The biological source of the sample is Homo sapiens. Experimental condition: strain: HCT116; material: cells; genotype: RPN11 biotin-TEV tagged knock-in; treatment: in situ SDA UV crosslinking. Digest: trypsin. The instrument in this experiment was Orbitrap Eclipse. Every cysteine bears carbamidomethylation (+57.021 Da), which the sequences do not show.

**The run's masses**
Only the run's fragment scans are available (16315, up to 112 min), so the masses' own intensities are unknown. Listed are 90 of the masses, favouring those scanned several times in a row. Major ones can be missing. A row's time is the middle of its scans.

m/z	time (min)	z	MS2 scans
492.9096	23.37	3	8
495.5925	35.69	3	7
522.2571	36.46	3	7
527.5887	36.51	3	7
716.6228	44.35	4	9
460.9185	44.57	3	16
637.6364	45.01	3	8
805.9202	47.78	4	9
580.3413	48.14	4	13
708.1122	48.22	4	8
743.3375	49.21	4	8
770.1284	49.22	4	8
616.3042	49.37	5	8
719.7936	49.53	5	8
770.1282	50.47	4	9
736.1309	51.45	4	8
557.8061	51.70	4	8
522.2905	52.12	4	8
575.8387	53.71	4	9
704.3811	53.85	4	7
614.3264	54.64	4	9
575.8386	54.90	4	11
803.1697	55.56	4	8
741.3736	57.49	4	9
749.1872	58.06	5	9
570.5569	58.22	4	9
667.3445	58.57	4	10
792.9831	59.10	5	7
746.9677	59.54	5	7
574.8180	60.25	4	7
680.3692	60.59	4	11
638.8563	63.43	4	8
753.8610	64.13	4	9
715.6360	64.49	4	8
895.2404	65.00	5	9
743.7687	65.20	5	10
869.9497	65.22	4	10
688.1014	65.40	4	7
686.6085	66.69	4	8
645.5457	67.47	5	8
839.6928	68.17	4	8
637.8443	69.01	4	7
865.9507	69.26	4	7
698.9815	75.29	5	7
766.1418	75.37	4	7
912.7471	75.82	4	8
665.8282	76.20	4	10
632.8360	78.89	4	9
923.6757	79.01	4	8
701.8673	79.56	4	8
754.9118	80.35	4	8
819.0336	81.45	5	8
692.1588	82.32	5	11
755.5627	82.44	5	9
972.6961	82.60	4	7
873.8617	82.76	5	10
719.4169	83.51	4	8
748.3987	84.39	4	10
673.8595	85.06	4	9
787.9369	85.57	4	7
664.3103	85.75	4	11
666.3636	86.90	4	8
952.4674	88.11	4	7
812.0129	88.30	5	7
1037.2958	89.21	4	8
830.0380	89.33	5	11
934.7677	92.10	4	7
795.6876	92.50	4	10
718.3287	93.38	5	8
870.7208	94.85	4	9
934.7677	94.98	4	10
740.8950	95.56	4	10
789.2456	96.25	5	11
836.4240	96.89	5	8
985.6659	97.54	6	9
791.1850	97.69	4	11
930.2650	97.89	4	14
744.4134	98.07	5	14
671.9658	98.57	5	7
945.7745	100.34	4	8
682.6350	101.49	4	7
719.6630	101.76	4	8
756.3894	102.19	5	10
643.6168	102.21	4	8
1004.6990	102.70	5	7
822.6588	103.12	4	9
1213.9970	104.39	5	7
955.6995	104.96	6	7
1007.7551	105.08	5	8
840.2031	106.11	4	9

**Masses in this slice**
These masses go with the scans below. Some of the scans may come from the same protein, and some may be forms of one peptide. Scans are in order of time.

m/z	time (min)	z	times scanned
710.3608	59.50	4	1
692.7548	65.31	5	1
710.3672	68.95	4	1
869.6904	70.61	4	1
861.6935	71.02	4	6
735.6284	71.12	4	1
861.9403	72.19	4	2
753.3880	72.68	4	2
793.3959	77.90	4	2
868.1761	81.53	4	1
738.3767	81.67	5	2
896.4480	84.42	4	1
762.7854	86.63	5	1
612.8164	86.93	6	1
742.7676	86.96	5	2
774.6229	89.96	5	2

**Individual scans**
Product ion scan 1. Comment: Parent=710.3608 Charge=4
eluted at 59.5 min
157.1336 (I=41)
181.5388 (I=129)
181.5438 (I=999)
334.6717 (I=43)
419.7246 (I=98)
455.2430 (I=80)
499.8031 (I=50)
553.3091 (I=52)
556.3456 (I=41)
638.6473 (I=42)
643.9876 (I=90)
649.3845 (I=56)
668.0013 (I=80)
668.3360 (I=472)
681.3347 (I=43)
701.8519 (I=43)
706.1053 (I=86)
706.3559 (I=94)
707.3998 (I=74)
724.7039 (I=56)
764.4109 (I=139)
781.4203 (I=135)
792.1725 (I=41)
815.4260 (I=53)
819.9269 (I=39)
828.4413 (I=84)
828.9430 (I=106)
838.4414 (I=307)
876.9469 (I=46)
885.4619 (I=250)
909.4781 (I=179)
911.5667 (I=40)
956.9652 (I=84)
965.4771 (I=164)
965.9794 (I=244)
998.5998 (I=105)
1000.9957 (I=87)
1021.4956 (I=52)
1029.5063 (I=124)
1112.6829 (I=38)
Fragment matches: 334.6717 is b6^2, 419.7246 is b8^2, 455.2430 is b9^2, 499.8031 is y9^2, 553.3091 is b5, 556.3456 is y10^2, 643.9876 is y16^3, 649.3845 is y11^2, 668.3360 is b6, 706.1053 is p-17^4, 706.3559 is p-17^4 13C, 764.4109 is y13^2, 781.4203 is b7, 819.9269 is y14-17^2, 828.4413 is y14^2, 828.9430 is y14^2 13C, 838.4414 is b8, 876.9469 is y15-17^2, 885.4619 is y15^2, 909.4781 is b9, 911.5667 is y8, 956.9652 is y16-17^2, 965.4771 is y16^2, 965.9794 is y16^2 13C, 998.5998 is y9, 1000.9957 is y17^2, 1029.5063 is y18^2
Proposed sequence: REGPIDLGACNQDDWISAVRPVIEK
Reliability: 99%
Other possibilities: none found

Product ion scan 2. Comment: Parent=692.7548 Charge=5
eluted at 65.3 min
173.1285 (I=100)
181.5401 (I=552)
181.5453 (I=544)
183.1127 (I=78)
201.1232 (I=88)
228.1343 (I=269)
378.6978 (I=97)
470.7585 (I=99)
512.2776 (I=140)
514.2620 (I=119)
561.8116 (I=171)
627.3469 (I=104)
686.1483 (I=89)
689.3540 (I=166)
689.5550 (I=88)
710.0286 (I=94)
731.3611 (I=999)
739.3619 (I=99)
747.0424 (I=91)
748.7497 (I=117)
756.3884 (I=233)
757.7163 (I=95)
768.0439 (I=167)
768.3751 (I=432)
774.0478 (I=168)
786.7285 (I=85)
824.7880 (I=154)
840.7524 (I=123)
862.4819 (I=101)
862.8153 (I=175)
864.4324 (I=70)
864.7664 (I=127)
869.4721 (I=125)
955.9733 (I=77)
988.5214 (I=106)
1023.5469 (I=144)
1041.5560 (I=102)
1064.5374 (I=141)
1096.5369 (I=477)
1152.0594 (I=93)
Fragment matches: 173.1285 is int(TV-28), 183.1127 is int(TV-18), 201.1232 is int(TV), 228.1343 is b2, 514.2620 is b5, 627.3469 is b6, 689.3540 is p-17^5, 689.5550 is p-17^5 13C, 731.3611 is y18^3, 739.3619 is b7-17, 756.3884 is b7, 774.0478 is y19^3, 840.7524 is y21^3, 864.4324 is y22^3, 864.7664 is y22^3 13C, 869.4721 is b8, 988.5214 is y8, 1023.5469 is b10-18, 1041.5560 is b10, 1064.5374 is y18-64^2, 1096.5369 is y18^2, 1152.0594 is y19-17^2
Proposed sequence: LNATNIELATVQPGQNFHM(ox)FTKEELEEVIK
Reliability: 90%
Other possibilities: none found

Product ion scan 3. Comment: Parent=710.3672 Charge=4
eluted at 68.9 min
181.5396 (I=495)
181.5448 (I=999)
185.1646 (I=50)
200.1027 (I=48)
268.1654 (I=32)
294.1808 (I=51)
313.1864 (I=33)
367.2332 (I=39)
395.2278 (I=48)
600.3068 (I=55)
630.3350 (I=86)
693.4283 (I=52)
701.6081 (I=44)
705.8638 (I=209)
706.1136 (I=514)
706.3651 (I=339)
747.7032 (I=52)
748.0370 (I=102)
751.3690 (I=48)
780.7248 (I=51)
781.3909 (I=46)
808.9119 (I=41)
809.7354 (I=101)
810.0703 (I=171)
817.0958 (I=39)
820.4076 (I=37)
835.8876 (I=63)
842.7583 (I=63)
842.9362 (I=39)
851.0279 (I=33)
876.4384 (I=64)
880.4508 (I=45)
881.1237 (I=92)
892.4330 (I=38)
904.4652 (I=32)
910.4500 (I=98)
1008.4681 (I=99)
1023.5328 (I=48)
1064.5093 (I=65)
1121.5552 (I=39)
Fragment matches: 200.1027 is b2, 294.1808 is y2, 313.1864 is b3, 395.2278 is b4-17, 630.3350 is y11^2, 693.4283 is b7-18, 705.8638 is p-18^4, 706.1136 is p-17^4, 706.3651 is p-17^4 13C, 747.7032 is y19^3, 748.0370 is y19^3 13C, 780.7248 is y20^3, 781.3909 is b14-18^2, 809.7354 is y21^3, 810.0703 is y21^3 13C, 820.4076 is y14^2, 842.7583 is y22^3, 880.4508 is y23^3, 892.4330 is y8-18, 910.4500 is y8, 1023.5328 is y9, 1064.5093 is y18^2
Proposed sequence: QAIVSVLLNCTHQDVHLGETLSEFK
Reliability: 90%
Other possibilities: none found

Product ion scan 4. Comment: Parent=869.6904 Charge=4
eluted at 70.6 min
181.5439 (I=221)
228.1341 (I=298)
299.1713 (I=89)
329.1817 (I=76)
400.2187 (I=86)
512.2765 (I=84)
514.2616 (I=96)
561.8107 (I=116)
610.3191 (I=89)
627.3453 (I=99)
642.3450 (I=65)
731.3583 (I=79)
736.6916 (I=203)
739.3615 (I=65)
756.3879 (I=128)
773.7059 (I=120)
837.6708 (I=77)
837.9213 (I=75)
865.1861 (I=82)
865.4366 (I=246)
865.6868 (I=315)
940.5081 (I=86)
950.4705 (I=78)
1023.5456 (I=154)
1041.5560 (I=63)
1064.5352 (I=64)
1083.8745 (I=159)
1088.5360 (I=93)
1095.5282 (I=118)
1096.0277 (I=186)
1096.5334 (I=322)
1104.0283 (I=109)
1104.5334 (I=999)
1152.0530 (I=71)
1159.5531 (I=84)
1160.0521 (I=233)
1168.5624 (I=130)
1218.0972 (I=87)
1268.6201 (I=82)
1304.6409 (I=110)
Fragment matches: 228.1341 is b2, 299.1713 is b3, 329.1817 is int(TNI), 400.2187 is b4, 514.2616 is b5, 610.3191 is b6-17, 627.3453 is b6, 736.6916 is y18^3, 739.3615 is b7-17, 756.3879 is b7, 865.1861 is p-18^4, 865.4366 is p-17^4, 865.6868 is p-17^4 13C, 940.5081 is b9, 950.4705 is y24^3, 1023.5456 is b10-18, 1041.5560 is b10, 1095.5282 is y18-18^2, 1096.0277 is y18-17^2, 1096.5334 is y18-17^2 13C, 1104.5334 is y18^2, 1159.5531 is y19-18^2, 1160.0521 is y19-17^2, 1168.5624 is y19^2, 1218.0972 is y20^2, 1268.6201 is y21^2
Proposed sequence: LNATNIELATVQP(ox)GQNFHM(ox)FTKEELEEVIK
Reliability: 35%
Other possibilities: none found

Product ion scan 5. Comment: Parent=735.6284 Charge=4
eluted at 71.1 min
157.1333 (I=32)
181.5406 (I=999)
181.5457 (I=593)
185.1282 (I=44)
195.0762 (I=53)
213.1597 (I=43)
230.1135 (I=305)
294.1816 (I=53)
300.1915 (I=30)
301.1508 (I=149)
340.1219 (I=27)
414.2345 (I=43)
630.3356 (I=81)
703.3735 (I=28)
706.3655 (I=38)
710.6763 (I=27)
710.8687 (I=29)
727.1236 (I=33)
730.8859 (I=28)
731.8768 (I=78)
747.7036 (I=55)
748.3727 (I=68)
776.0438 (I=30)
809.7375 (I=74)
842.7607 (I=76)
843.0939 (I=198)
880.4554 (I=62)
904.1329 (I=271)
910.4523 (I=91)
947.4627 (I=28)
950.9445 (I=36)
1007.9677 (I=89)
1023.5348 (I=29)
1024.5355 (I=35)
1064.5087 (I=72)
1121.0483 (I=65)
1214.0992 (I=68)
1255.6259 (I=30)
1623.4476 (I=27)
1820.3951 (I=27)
Compared with scan 3, this peptide measures about 101.04 Da heavier. Recurring here: scan 3's y8, y9, y11^2, y18^2, y19^3, y21^3, y22^3 and y23^3. Moved by the same mass: scan 3's b2 to 301.1508 (b3 here), b3 to 414.2345 (b4 here).
Fragment matches: 157.1333 is int(AI-28), 185.1282 is int(AI), 213.1597 is int(IV), 230.1135 is b2, 294.1816 is y2, 300.1915 is int(IVS), 301.1508 is b3, 414.2345 is b4, 630.3356 is y11^2, 710.8687 is b13-17^2, 747.7036 is y19^3, 809.7375 is y21^3, 842.7607 is y22^3, 843.0939 is y22^3 13C, 880.4554 is y23^3, 904.1329 is y24^3, 910.4523 is y8, 950.9445 is y16^2, 1007.9677 is y17^2, 1023.5348 is y9, 1024.5355 is y9 13C, 1064.5087 is y18^2, 1121.0483 is y19^2, 1214.0992 is y21^2
Proposed sequence: TQAIVSVLLNCTHQDVHLGETLSEFK
Reliability: 90%
Other possibilities: none found

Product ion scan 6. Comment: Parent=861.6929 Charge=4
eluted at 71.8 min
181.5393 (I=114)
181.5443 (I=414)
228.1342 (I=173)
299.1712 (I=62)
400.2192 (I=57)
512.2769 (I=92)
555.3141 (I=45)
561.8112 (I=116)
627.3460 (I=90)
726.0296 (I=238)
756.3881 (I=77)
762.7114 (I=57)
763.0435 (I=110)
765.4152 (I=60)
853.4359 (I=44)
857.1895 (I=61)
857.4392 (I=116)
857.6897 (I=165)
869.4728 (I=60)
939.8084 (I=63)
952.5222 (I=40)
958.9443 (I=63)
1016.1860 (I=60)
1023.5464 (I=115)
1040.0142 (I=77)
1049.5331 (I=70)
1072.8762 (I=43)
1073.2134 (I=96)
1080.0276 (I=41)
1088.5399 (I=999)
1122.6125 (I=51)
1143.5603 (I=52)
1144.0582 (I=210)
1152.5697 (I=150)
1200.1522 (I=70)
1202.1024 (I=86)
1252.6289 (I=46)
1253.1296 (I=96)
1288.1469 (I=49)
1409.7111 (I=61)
Compared with scan 2, the neutral mass is about 16.00 Da lighter. The peaks in common include that scan's b2, b6, b7 and b8. Moved by the same mass, divided by the ion's charge: that scan's y18^2 to 1088.5399, y18^3 to 726.0296.
Fragment matches: 228.1342 is b2, 299.1712 is b3, 400.2192 is b4, 627.3460 is b6, 726.0296 is y18^3, 756.3881 is b7, 857.1895 is p-18^4, 857.4392 is p-17^4, 857.6897 is p-17^4 13C, 869.4728 is b8, 939.8084 is y24^3, 1023.5464 is b10-18, 1040.0142 is y17^2, 1072.8762 is y28^3, 1073.2134 is y28^3 13C, 1080.0276 is y18-17^2, 1088.5399 is y18^2, 1122.6125 is b11-18, 1143.5603 is y19-18^2, 1144.0582 is y19-17^2, 1152.5697 is y19^2, 1202.1024 is y20^2, 1252.6289 is y21^2, 1253.1296 is y21^2 13C, 1288.1469 is y22^2
Proposed sequence: LNATNIELATVQPGQNFHMFTKEELEEVIK
Reliability: 90%
Other possibilities: none found

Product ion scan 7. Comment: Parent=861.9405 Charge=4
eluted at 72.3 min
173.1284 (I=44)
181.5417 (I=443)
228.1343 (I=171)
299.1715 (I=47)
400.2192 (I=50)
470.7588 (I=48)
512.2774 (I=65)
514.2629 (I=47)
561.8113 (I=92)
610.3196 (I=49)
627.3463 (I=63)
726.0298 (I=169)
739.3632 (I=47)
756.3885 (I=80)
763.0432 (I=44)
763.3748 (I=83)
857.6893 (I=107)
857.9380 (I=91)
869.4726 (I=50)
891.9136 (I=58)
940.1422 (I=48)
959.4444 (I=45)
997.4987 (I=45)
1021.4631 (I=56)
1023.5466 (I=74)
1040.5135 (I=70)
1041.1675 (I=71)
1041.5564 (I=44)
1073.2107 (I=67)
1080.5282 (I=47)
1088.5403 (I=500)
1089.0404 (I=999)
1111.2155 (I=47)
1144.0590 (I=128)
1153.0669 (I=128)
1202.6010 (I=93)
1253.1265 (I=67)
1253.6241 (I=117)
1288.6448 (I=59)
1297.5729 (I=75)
Fragment matches: 228.1343 is b2, 299.1715 is b3, 400.2192 is b4, 514.2629 is b5, 610.3196 is b6-17, 627.3463 is b6, 739.3632 is b7-17, 756.3885 is b7, 857.6893 is p-17^4, 857.9380 is p-17^4 13C, 869.4726 is b8, 940.1422 is y24^3, 1023.5466 is b10-18, 1040.5135 is y17^2, 1041.5564 is b10, 1073.2107 is y28^3, 1080.5282 is y18-17^2, 1089.0404 is y18^2, 1111.2155 is y29^3, 1144.0590 is y19-18^2, 1153.0669 is y19^2, 1202.6010 is y20^2, 1253.1265 is y21^2, 1253.6241 is y21^2 13C, 1288.6448 is y22^2
Proposed sequence: LNATNIELATVQPGQN(deam)FHMFTKEELEEVIK
Reliability: 35%
Other possibilities: LNATNIELATVQPGQ(deam)NFHMFTKEELEEVIK (30%); LNATNIELATVQ(deam)PGQNFHMFTKEELEEVIK (10%)
The peaks do not settle the modification site.

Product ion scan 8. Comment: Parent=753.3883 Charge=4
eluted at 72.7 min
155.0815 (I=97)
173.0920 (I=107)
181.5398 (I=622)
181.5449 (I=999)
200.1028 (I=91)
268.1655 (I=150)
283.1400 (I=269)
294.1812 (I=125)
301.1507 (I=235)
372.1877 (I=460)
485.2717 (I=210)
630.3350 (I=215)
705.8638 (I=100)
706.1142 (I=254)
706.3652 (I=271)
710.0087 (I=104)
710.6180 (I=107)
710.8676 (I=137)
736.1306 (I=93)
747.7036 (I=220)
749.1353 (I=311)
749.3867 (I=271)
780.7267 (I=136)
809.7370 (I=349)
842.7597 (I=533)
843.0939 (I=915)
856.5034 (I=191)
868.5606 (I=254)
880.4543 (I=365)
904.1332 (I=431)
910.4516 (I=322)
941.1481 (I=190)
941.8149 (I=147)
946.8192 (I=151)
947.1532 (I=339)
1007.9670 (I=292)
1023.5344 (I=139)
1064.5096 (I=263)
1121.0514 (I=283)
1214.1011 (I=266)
Against scan 5, this peptide measures about 71.04 Da heavier. Shared peaks include scan 5's y18^2, y19^2, y19^3, y21^2, y21^3, y22^3, y23^3 and y24^3. Moved by the same mass: scan 5's b2 to 301.1507 (b3 here), b3 to 372.1877 (b4 here), b4 to 485.2717 (b5 here).
Fragment matches: 155.0815 is b2-18, 173.0920 is b2, 200.1028 is int(QA), 283.1400 is b3-18, 294.1812 is y2, 301.1507 is b3, 372.1877 is b4, 485.2717 is b5, 630.3350 is y11^2, 710.0087 is y18^3, 747.7036 is y19^3, 749.1353 is p-17^4, 749.3867 is p-17^4 13C, 780.7267 is y20^3, 809.7370 is y21^3, 842.7597 is y22^3, 843.0939 is y22^3 13C, 880.4543 is y23^3, 904.1332 is y24^3, 910.4516 is y8, 946.8192 is y25^3, 947.1532 is y25^3 13C, 1007.9670 is y17^2, 1023.5344 is y9, 1064.5096 is y18^2, 1121.0514 is y19^2, 1214.1011 is y21^2
Proposed sequence: ATQAIVSVLLNCTHQDVHLGETLSEFK
Reliability: 99%
Other possibilities: none found

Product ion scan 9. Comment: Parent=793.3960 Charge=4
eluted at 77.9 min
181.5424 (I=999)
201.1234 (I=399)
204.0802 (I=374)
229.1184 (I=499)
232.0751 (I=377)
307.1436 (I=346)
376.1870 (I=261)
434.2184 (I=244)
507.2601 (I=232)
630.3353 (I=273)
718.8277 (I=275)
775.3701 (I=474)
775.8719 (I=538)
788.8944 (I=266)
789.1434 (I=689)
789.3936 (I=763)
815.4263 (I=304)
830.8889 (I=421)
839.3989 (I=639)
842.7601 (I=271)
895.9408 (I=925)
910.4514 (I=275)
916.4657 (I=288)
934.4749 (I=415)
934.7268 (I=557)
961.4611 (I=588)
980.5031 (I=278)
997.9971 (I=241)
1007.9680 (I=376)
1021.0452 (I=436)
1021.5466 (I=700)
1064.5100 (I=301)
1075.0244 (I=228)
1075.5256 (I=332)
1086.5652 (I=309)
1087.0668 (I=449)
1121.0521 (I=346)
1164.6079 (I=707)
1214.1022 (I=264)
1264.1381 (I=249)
Against scan 8, this peptide measures about 160.03 Da heavier. Shared peaks include scan 8's y8, y11^2, y17^2, y18^2, y19^2, y21^2 and y22^3.
Fragment matches: 204.0802 is a2, 232.0751 is b2, 630.3353 is y11^2, 788.8944 is p-18^4, 789.1434 is p-17^4, 789.3936 is p-17^4 13C, 842.7601 is y22^3, 910.4514 is y8, 980.5031 is y26^3, 1007.9680 is y17^2, 1064.5100 is y18^2, 1121.0521 is y19^2, 1214.1022 is y21^2
Proposed sequence: CATQAIVSVLLNCTHQDVHLGETLSEFK
Reliability: 90%
Other possibilities: none found

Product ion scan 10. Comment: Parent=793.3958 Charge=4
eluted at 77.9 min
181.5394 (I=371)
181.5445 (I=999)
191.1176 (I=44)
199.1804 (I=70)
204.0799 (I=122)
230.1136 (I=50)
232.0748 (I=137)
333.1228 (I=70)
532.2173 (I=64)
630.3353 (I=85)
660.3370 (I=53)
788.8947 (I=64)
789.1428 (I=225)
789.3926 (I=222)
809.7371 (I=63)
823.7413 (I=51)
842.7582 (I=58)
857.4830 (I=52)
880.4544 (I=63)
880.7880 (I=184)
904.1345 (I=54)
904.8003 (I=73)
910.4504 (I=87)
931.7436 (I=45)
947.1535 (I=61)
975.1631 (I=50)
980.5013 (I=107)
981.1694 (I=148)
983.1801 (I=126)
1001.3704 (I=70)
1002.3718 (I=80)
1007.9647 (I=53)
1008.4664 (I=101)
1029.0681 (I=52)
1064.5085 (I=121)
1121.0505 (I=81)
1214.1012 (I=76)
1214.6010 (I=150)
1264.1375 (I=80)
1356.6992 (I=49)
Same precursor as scan 9 and at about the same time. The peaks in common include that scan's y8, y11^2, y17^2, y18^2, y19^2, y21^2, y22^3 and y26^3.
Fragment matches: 204.0799 is a2, 232.0748 is b2, 333.1228 is b3, 532.2173 is b5, 630.3353 is y11^2, 788.8947 is p-18^4, 789.1428 is p-17^4, 789.3926 is p-17^4 13C, 809.7371 is y21^3, 842.7582 is y22^3, 880.4544 is y23^3, 880.7880 is y23^3 13C, 904.1345 is y24^3, 910.4504 is y8, 980.5013 is y26^3, 1007.9647 is y17^2, 1008.4664 is y17^2 13C, 1064.5085 is y18^2, 1121.0505 is y19^2, 1214.1012 is y21^2, 1214.6010 is y21^2 13C
Proposed sequence: CATQAIVSVLLNCTHQDVHLGETLSEFK
Reliability: 90%
Other possibilities: none found

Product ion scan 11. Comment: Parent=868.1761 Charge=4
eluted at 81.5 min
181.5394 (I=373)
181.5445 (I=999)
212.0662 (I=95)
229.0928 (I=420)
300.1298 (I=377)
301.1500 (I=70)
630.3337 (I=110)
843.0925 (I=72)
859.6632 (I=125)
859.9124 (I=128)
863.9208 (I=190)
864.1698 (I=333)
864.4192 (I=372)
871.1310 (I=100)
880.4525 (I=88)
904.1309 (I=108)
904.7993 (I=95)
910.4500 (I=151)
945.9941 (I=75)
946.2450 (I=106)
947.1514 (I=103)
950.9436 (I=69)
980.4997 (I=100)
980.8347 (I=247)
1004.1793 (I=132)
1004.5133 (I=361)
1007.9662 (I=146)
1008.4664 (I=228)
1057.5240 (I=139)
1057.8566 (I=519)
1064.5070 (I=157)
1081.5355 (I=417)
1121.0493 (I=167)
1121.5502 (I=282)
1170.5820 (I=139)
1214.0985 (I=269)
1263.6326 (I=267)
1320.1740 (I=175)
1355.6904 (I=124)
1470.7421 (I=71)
Compared with scan 9, the neutral mass is about 299.12 Da heavier. Recurring here: scan 9's y8, y11^2, y17^2, y18^2, y19^2, y21^2 and y26^3.
Fragment matches: 212.0662 is b2-17, 229.0928 is b2, 300.1298 is b3, 301.1500 is int(ATQ), 630.3337 is y11^2, 863.9208 is p-17^4, 864.1698 is p-17^4 13C, 864.4192 is p-17^4 13C2, 880.4525 is y23^3, 904.1309 is y24^3, 910.4500 is y8, 950.9436 is y16^2, 980.4997 is y26^3, 980.8347 is y26^3 13C, 1004.1793 is y27^3, 1004.5133 is y27^3 13C, 1007.9662 is y17^2, 1008.4664 is y17^2 13C, 1057.5240 is y28^3, 1064.5070 is y18^2, 1121.0493 is y19^2, 1121.5502 is y19^2 13C, 1170.5820 is y20^2, 1214.0985 is y21^2, 1263.6326 is y22^2, 1320.1740 is y23^2, 1355.6904 is y24^2
Proposed sequence: NNACATQAIVSVLLNCTHQDVHLGETLSEFK
Reliability: 99%
Other possibilities: none found

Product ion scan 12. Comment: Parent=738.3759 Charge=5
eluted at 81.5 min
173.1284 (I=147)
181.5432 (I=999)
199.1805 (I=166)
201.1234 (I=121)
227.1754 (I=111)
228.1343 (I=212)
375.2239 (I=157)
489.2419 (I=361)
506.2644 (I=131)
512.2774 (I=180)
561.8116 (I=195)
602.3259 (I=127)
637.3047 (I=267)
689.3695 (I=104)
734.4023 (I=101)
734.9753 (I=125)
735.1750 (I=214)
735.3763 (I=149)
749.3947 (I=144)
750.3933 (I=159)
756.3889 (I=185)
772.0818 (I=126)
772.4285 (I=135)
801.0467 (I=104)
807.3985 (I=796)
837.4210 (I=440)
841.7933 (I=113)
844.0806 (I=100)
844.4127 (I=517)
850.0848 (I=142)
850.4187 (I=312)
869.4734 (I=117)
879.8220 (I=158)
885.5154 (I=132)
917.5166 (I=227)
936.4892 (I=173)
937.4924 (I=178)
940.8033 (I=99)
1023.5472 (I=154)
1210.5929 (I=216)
Compared with scan 2, the neutral mass is about 228.11 Da heavier. Shared peaks include that scan's b2, b7 and b8. Shifted by that mass, divided by the ion's charge: that scan's y18^2 to 1210.5929 (y20^2 here), y18^3 to 807.3985 (y20^3 here), y19^3 to 850.0848 (y21^3 here).
Fragment matches: 228.1343 is b2, 375.2239 is y3, 506.2644 is int(FTKE), 734.9753 is p-17^5, 735.1750 is p-17^5 13C, 735.3763 is p-17^5 13C2, 756.3889 is b7, 807.3985 is y20^3, 850.0848 is y21^3, 850.4187 is y21^3 13C, 869.4734 is b8, 1023.5472 is b10-18, 1210.5929 is y20^2
Proposed sequence: LNATNIELATVQPGQNFHM(ox)FTKEELEEVIKDI
Reliability: 60%
Other possibilities: none found

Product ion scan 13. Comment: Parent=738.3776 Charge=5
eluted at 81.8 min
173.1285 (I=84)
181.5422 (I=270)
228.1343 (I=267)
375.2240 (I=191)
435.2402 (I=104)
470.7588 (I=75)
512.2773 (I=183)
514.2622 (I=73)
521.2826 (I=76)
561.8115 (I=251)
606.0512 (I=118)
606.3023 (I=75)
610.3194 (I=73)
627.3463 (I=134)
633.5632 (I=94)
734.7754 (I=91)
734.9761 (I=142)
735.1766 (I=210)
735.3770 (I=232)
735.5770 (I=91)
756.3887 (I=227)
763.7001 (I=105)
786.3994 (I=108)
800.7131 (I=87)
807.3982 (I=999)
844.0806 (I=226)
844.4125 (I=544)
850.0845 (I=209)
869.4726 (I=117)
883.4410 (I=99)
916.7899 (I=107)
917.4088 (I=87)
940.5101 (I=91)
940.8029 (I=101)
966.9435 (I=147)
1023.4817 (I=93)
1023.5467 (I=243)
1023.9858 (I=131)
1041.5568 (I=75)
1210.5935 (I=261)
Compared with scan 2, the neutral mass is about 228.11 Da heavier. Shared peaks include scan 2's b2, b5, b6, b7, b8 and b10. Moved by the same mass, divided by the ion's charge: scan 2's y18^2 to 1210.5935 (y20^2 here), y18^3 to 807.3982 (y20^3 here), y19^3 to 850.0845 (y21^3 here), y21^3 to 916.7899 (y23^3 here).
Fragment matches: 228.1343 is b2, 375.2240 is y3, 514.2622 is b5, 610.3194 is b6-17, 627.3463 is b6, 734.7754 is p-18^5, 734.9761 is p-17^5, 735.1766 is p-17^5 13C, 735.3770 is p-17^5 13C2, 735.5770 is p-17^5 13C3, 756.3887 is b7, 807.3982 is y20^3, 850.0845 is y21^3, 869.4726 is b8, 916.7899 is y23^3, 940.5101 is b9, 1023.5467 is b10-18, 1041.5568 is b10, 1210.5935 is y20^2
Proposed sequence: LNATNIELATVQPGQNFHM(ox)FTKEELEEVIKDI
Reliability: 85%
Other possibilities: none found

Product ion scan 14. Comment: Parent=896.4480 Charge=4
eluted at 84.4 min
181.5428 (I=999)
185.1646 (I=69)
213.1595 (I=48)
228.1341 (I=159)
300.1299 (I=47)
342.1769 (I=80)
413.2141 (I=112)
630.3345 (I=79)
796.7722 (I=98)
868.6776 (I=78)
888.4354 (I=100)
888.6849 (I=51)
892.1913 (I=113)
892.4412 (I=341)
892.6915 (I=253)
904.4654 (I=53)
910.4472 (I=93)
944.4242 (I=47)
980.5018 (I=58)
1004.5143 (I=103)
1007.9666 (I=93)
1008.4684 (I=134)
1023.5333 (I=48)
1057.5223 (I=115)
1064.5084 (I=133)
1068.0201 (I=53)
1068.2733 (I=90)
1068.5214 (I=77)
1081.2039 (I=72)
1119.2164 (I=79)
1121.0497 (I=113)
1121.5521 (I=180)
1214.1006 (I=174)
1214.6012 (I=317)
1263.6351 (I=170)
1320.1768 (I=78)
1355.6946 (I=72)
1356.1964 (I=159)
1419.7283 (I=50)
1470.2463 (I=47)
Compared with scan 11, the neutral mass is about 113.09 Da heavier. The peaks in common include scan 11's y17^2, y18^2, y19^2, y21^2, y22^2, y23^2, y24^2 and y26^3. Moved by the same mass: scan 11's b2 to 342.1769 (b3 here), b3 to 413.2141 (b4 here).
Fragment matches: 185.1646 is int(IV-28), 213.1595 is int(IV), 228.1341 is b2, 300.1299 is int(NNA), 342.1769 is b3, 413.2141 is b4, 630.3345 is y11^2, 892.1913 is p-17^4, 892.4412 is y8-18, 910.4472 is y8, 944.4242 is b9, 980.5018 is y26^3, 1007.9666 is y17^2, 1008.4684 is y17^2 13C, 1023.5333 is y9, 1064.5084 is y18^2, 1081.2039 is y29^3, 1119.2164 is y30^3, 1121.0497 is y19^2, 1121.5521 is y19^2 13C, 1214.1006 is y21^2, 1214.6012 is y21^2 13C, 1263.6351 is y22^2, 1320.1768 is y23^2, 1355.6946 is y24^2, 1356.1964 is y24^2 13C, 1419.7283 is y25^2, 1470.2463 is y26^2
Proposed sequence: INNACATQAIVSVLLNCTHQDVHLGETLSEFK
Reliability: 90%
Other possibilities: none found

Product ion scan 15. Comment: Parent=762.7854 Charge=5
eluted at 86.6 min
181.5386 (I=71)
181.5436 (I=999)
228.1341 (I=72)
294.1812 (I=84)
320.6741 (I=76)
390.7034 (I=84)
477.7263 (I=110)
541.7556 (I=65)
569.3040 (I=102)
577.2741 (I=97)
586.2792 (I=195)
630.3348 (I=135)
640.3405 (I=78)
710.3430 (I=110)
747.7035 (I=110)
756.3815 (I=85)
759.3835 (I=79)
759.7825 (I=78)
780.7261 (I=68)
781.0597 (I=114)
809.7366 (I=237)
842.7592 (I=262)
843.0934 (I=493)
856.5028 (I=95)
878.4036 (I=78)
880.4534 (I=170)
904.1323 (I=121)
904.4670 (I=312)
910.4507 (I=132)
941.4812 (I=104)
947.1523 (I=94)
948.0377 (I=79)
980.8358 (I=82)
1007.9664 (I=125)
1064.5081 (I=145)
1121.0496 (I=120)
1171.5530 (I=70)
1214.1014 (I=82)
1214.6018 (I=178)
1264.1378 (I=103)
Compared with scan 14, the neutral mass is about 227.13 Da heavier. Shared peaks include that scan's y8, y11^2, y17^2, y18^2, y19^2 and y21^2. Shifted by that mass: that scan's b3 to 569.3040 (b5 here), b4 to 640.3405 (b6 here), b9 to 1171.5530 (b11 here).
Fragment matches: 228.1341 is b2, 294.1812 is y2, 569.3040 is b5, 630.3348 is y11^2, 640.3405 is b6, 747.7035 is y19^3, 759.3835 is p-17^5, 780.7261 is y20^3, 781.0597 is y20^3 13C, 809.7366 is y21^3, 842.7592 is y22^3, 843.0934 is y22^3 13C, 880.4534 is y23^3, 904.1323 is y24^3, 904.4670 is y24^3 13C, 910.4507 is y8, 1007.9664 is y17^2, 1064.5081 is y18^2, 1121.0496 is y19^2, 1171.5530 is b11, 1214.1014 is y21^2, 1214.6018 is y21^2 13C
Proposed sequence: QVINNACATQAIVSVLLNCTHQDVHLGETLSEFK
Reliability: 90%
Other possibilities: none found

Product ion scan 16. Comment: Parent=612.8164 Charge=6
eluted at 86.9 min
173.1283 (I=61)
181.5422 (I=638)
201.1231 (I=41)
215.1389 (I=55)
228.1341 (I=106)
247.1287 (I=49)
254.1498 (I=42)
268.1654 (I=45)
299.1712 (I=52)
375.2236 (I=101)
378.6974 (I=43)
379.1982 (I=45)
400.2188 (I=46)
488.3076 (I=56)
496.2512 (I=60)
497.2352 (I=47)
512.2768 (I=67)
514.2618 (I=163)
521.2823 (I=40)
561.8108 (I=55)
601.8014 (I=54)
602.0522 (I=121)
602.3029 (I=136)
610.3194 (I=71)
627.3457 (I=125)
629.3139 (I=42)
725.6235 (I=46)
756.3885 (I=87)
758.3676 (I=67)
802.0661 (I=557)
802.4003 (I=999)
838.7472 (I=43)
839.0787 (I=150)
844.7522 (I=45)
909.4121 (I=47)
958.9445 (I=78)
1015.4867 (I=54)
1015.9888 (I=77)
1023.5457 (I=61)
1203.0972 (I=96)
Against scan 13, the neutral mass is about 16.00 Da lighter. Recurring here: that scan's b2, b5, b6, b7 and y3. Moved by the same mass, divided by the ion's charge: scan 13's y20^3 to 802.0661, y21^3 to 844.7522.
Fragment matches: 228.1341 is b2, 247.1287 is y2, 299.1712 is b3, 375.2236 is y3, 400.2188 is b4, 488.3076 is y4, 496.2512 is b5-18, 497.2352 is b5-17, 514.2618 is b5, 610.3194 is b6-17, 627.3457 is b6, 756.3885 is b7, 802.0661 is y20^3, 802.4003 is y20^3 13C, 844.7522 is y21^3, 1023.5457 is b10-18
Proposed sequence: LNATNIELATVQPGQNFHMFTKEELEEVIKDI
Reliability: 90%
Other possibilities: none found

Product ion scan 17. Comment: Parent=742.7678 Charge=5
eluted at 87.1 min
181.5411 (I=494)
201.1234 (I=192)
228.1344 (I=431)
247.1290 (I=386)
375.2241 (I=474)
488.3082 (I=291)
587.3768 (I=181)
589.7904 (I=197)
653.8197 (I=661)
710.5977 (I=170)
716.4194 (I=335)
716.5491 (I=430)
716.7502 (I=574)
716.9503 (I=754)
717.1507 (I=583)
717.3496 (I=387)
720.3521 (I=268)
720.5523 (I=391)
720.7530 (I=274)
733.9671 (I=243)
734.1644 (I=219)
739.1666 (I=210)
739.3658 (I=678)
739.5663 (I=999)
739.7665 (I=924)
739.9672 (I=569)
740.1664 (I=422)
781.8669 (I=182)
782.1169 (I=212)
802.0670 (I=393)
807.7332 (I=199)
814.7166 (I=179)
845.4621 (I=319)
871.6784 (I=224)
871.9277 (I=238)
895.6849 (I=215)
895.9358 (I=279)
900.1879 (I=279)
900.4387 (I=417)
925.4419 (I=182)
Fragment matches: 228.1344 is b2, 247.1290 is y2, 375.2241 is y3, 488.3082 is y4, 587.3768 is y5, 716.4194 is y6, 739.1666 is p-18^5, 739.3658 is p-17^5, 739.5663 is p-17^5 13C, 739.7665 is p-17^5 13C2, 739.9672 is p-17^5 13C3, 802.0670 is y20^3, 845.4621 is y7
Proposed sequence: LNATNIELATVQPGQNFHMFTKEELEEVIKDI and a calcium ion in place of two protons (+37.947 Da), position not fixed by the fragments
Reliability: 40%
Other possibilities: none found

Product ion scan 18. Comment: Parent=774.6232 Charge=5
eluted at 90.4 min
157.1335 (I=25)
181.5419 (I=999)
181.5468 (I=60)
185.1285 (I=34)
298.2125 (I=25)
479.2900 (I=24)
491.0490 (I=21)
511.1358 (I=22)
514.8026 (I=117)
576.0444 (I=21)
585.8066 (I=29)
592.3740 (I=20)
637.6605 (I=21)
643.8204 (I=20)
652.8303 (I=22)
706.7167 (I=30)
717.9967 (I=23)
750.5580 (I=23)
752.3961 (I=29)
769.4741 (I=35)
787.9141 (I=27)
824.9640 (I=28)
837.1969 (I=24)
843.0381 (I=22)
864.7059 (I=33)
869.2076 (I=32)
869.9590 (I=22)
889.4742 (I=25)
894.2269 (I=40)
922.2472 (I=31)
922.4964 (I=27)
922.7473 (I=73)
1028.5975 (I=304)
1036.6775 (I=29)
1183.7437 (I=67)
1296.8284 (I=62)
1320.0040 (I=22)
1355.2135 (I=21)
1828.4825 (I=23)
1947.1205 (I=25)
Fragment matches: no assignments
Proposed sequence: not identified

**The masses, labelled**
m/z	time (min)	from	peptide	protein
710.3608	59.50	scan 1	REGPIDLGACNQDDWISAVRPVIEK	UCHL5
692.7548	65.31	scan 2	LNATNIELATVQPGQNFHM(ox)FTKEELEEVIK	PSMA5
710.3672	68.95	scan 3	QAIVSVLLNCTHQDVHLGETLSEFK	UCHL5
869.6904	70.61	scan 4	LNATNIELATVQP(ox)GQNFHM(ox)FTKEELEEVIK (only a guess)	PSMA5, if the peptide is right
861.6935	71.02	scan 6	LNATNIELATVQPGQNFHMFTKEELEEVIK	PSMA5
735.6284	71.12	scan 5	TQAIVSVLLNCTHQDVHLGETLSEFK	UCHL5
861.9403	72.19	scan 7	LNATNIELATVQPGQN(deam)FHMFTKEELEEVIK (only a guess)	PSMA5, if the peptide is right
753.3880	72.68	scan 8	ATQAIVSVLLNCTHQDVHLGETLSEFK	UCHL5
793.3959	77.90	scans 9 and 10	CATQAIVSVLLNCTHQDVHLGETLSEFK	UCHL5
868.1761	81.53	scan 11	NNACATQAIVSVLLNCTHQDVHLGETLSEFK	UCHL5
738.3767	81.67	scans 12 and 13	LNATNIELATVQPGQNFHM(ox)FTKEELEEVIKDI	PSMA5
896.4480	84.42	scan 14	INNACATQAIVSVLLNCTHQDVHLGETLSEFK	UCHL5
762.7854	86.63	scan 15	QVINNACATQAIVSVLLNCTHQDVHLGETLSEFK	UCHL5
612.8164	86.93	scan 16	LNATNIELATVQPGQNFHMFTKEELEEVIKDI	PSMA5
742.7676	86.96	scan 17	LNATNIELATVQPGQNFHMFTKEELEEVIKDI plus a calcium ion in place of two protons (+37.947 Da), site not determined (only a guess)	PSMA5, if the peptide is right
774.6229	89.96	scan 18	unknown	-

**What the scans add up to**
- Scans 1, 3, 5, 8, 9, 10, 11, 14 and 15: 8 peptides of Ubiquitin carboxyl-terminal hydrolase isozyme L5 (UCHL5, Q9Y5K5). These scans cover residues 82-115 and 182-206 of its 329 residues.
- Scans 2, 6, 13 and 16: 2 peptides of Proteasome subunit alpha type-5 (PSMA5, P28066). These scans cover residues 210-241 of its 241 residues. Scans 4, 7, 12 and 17 may belong here too.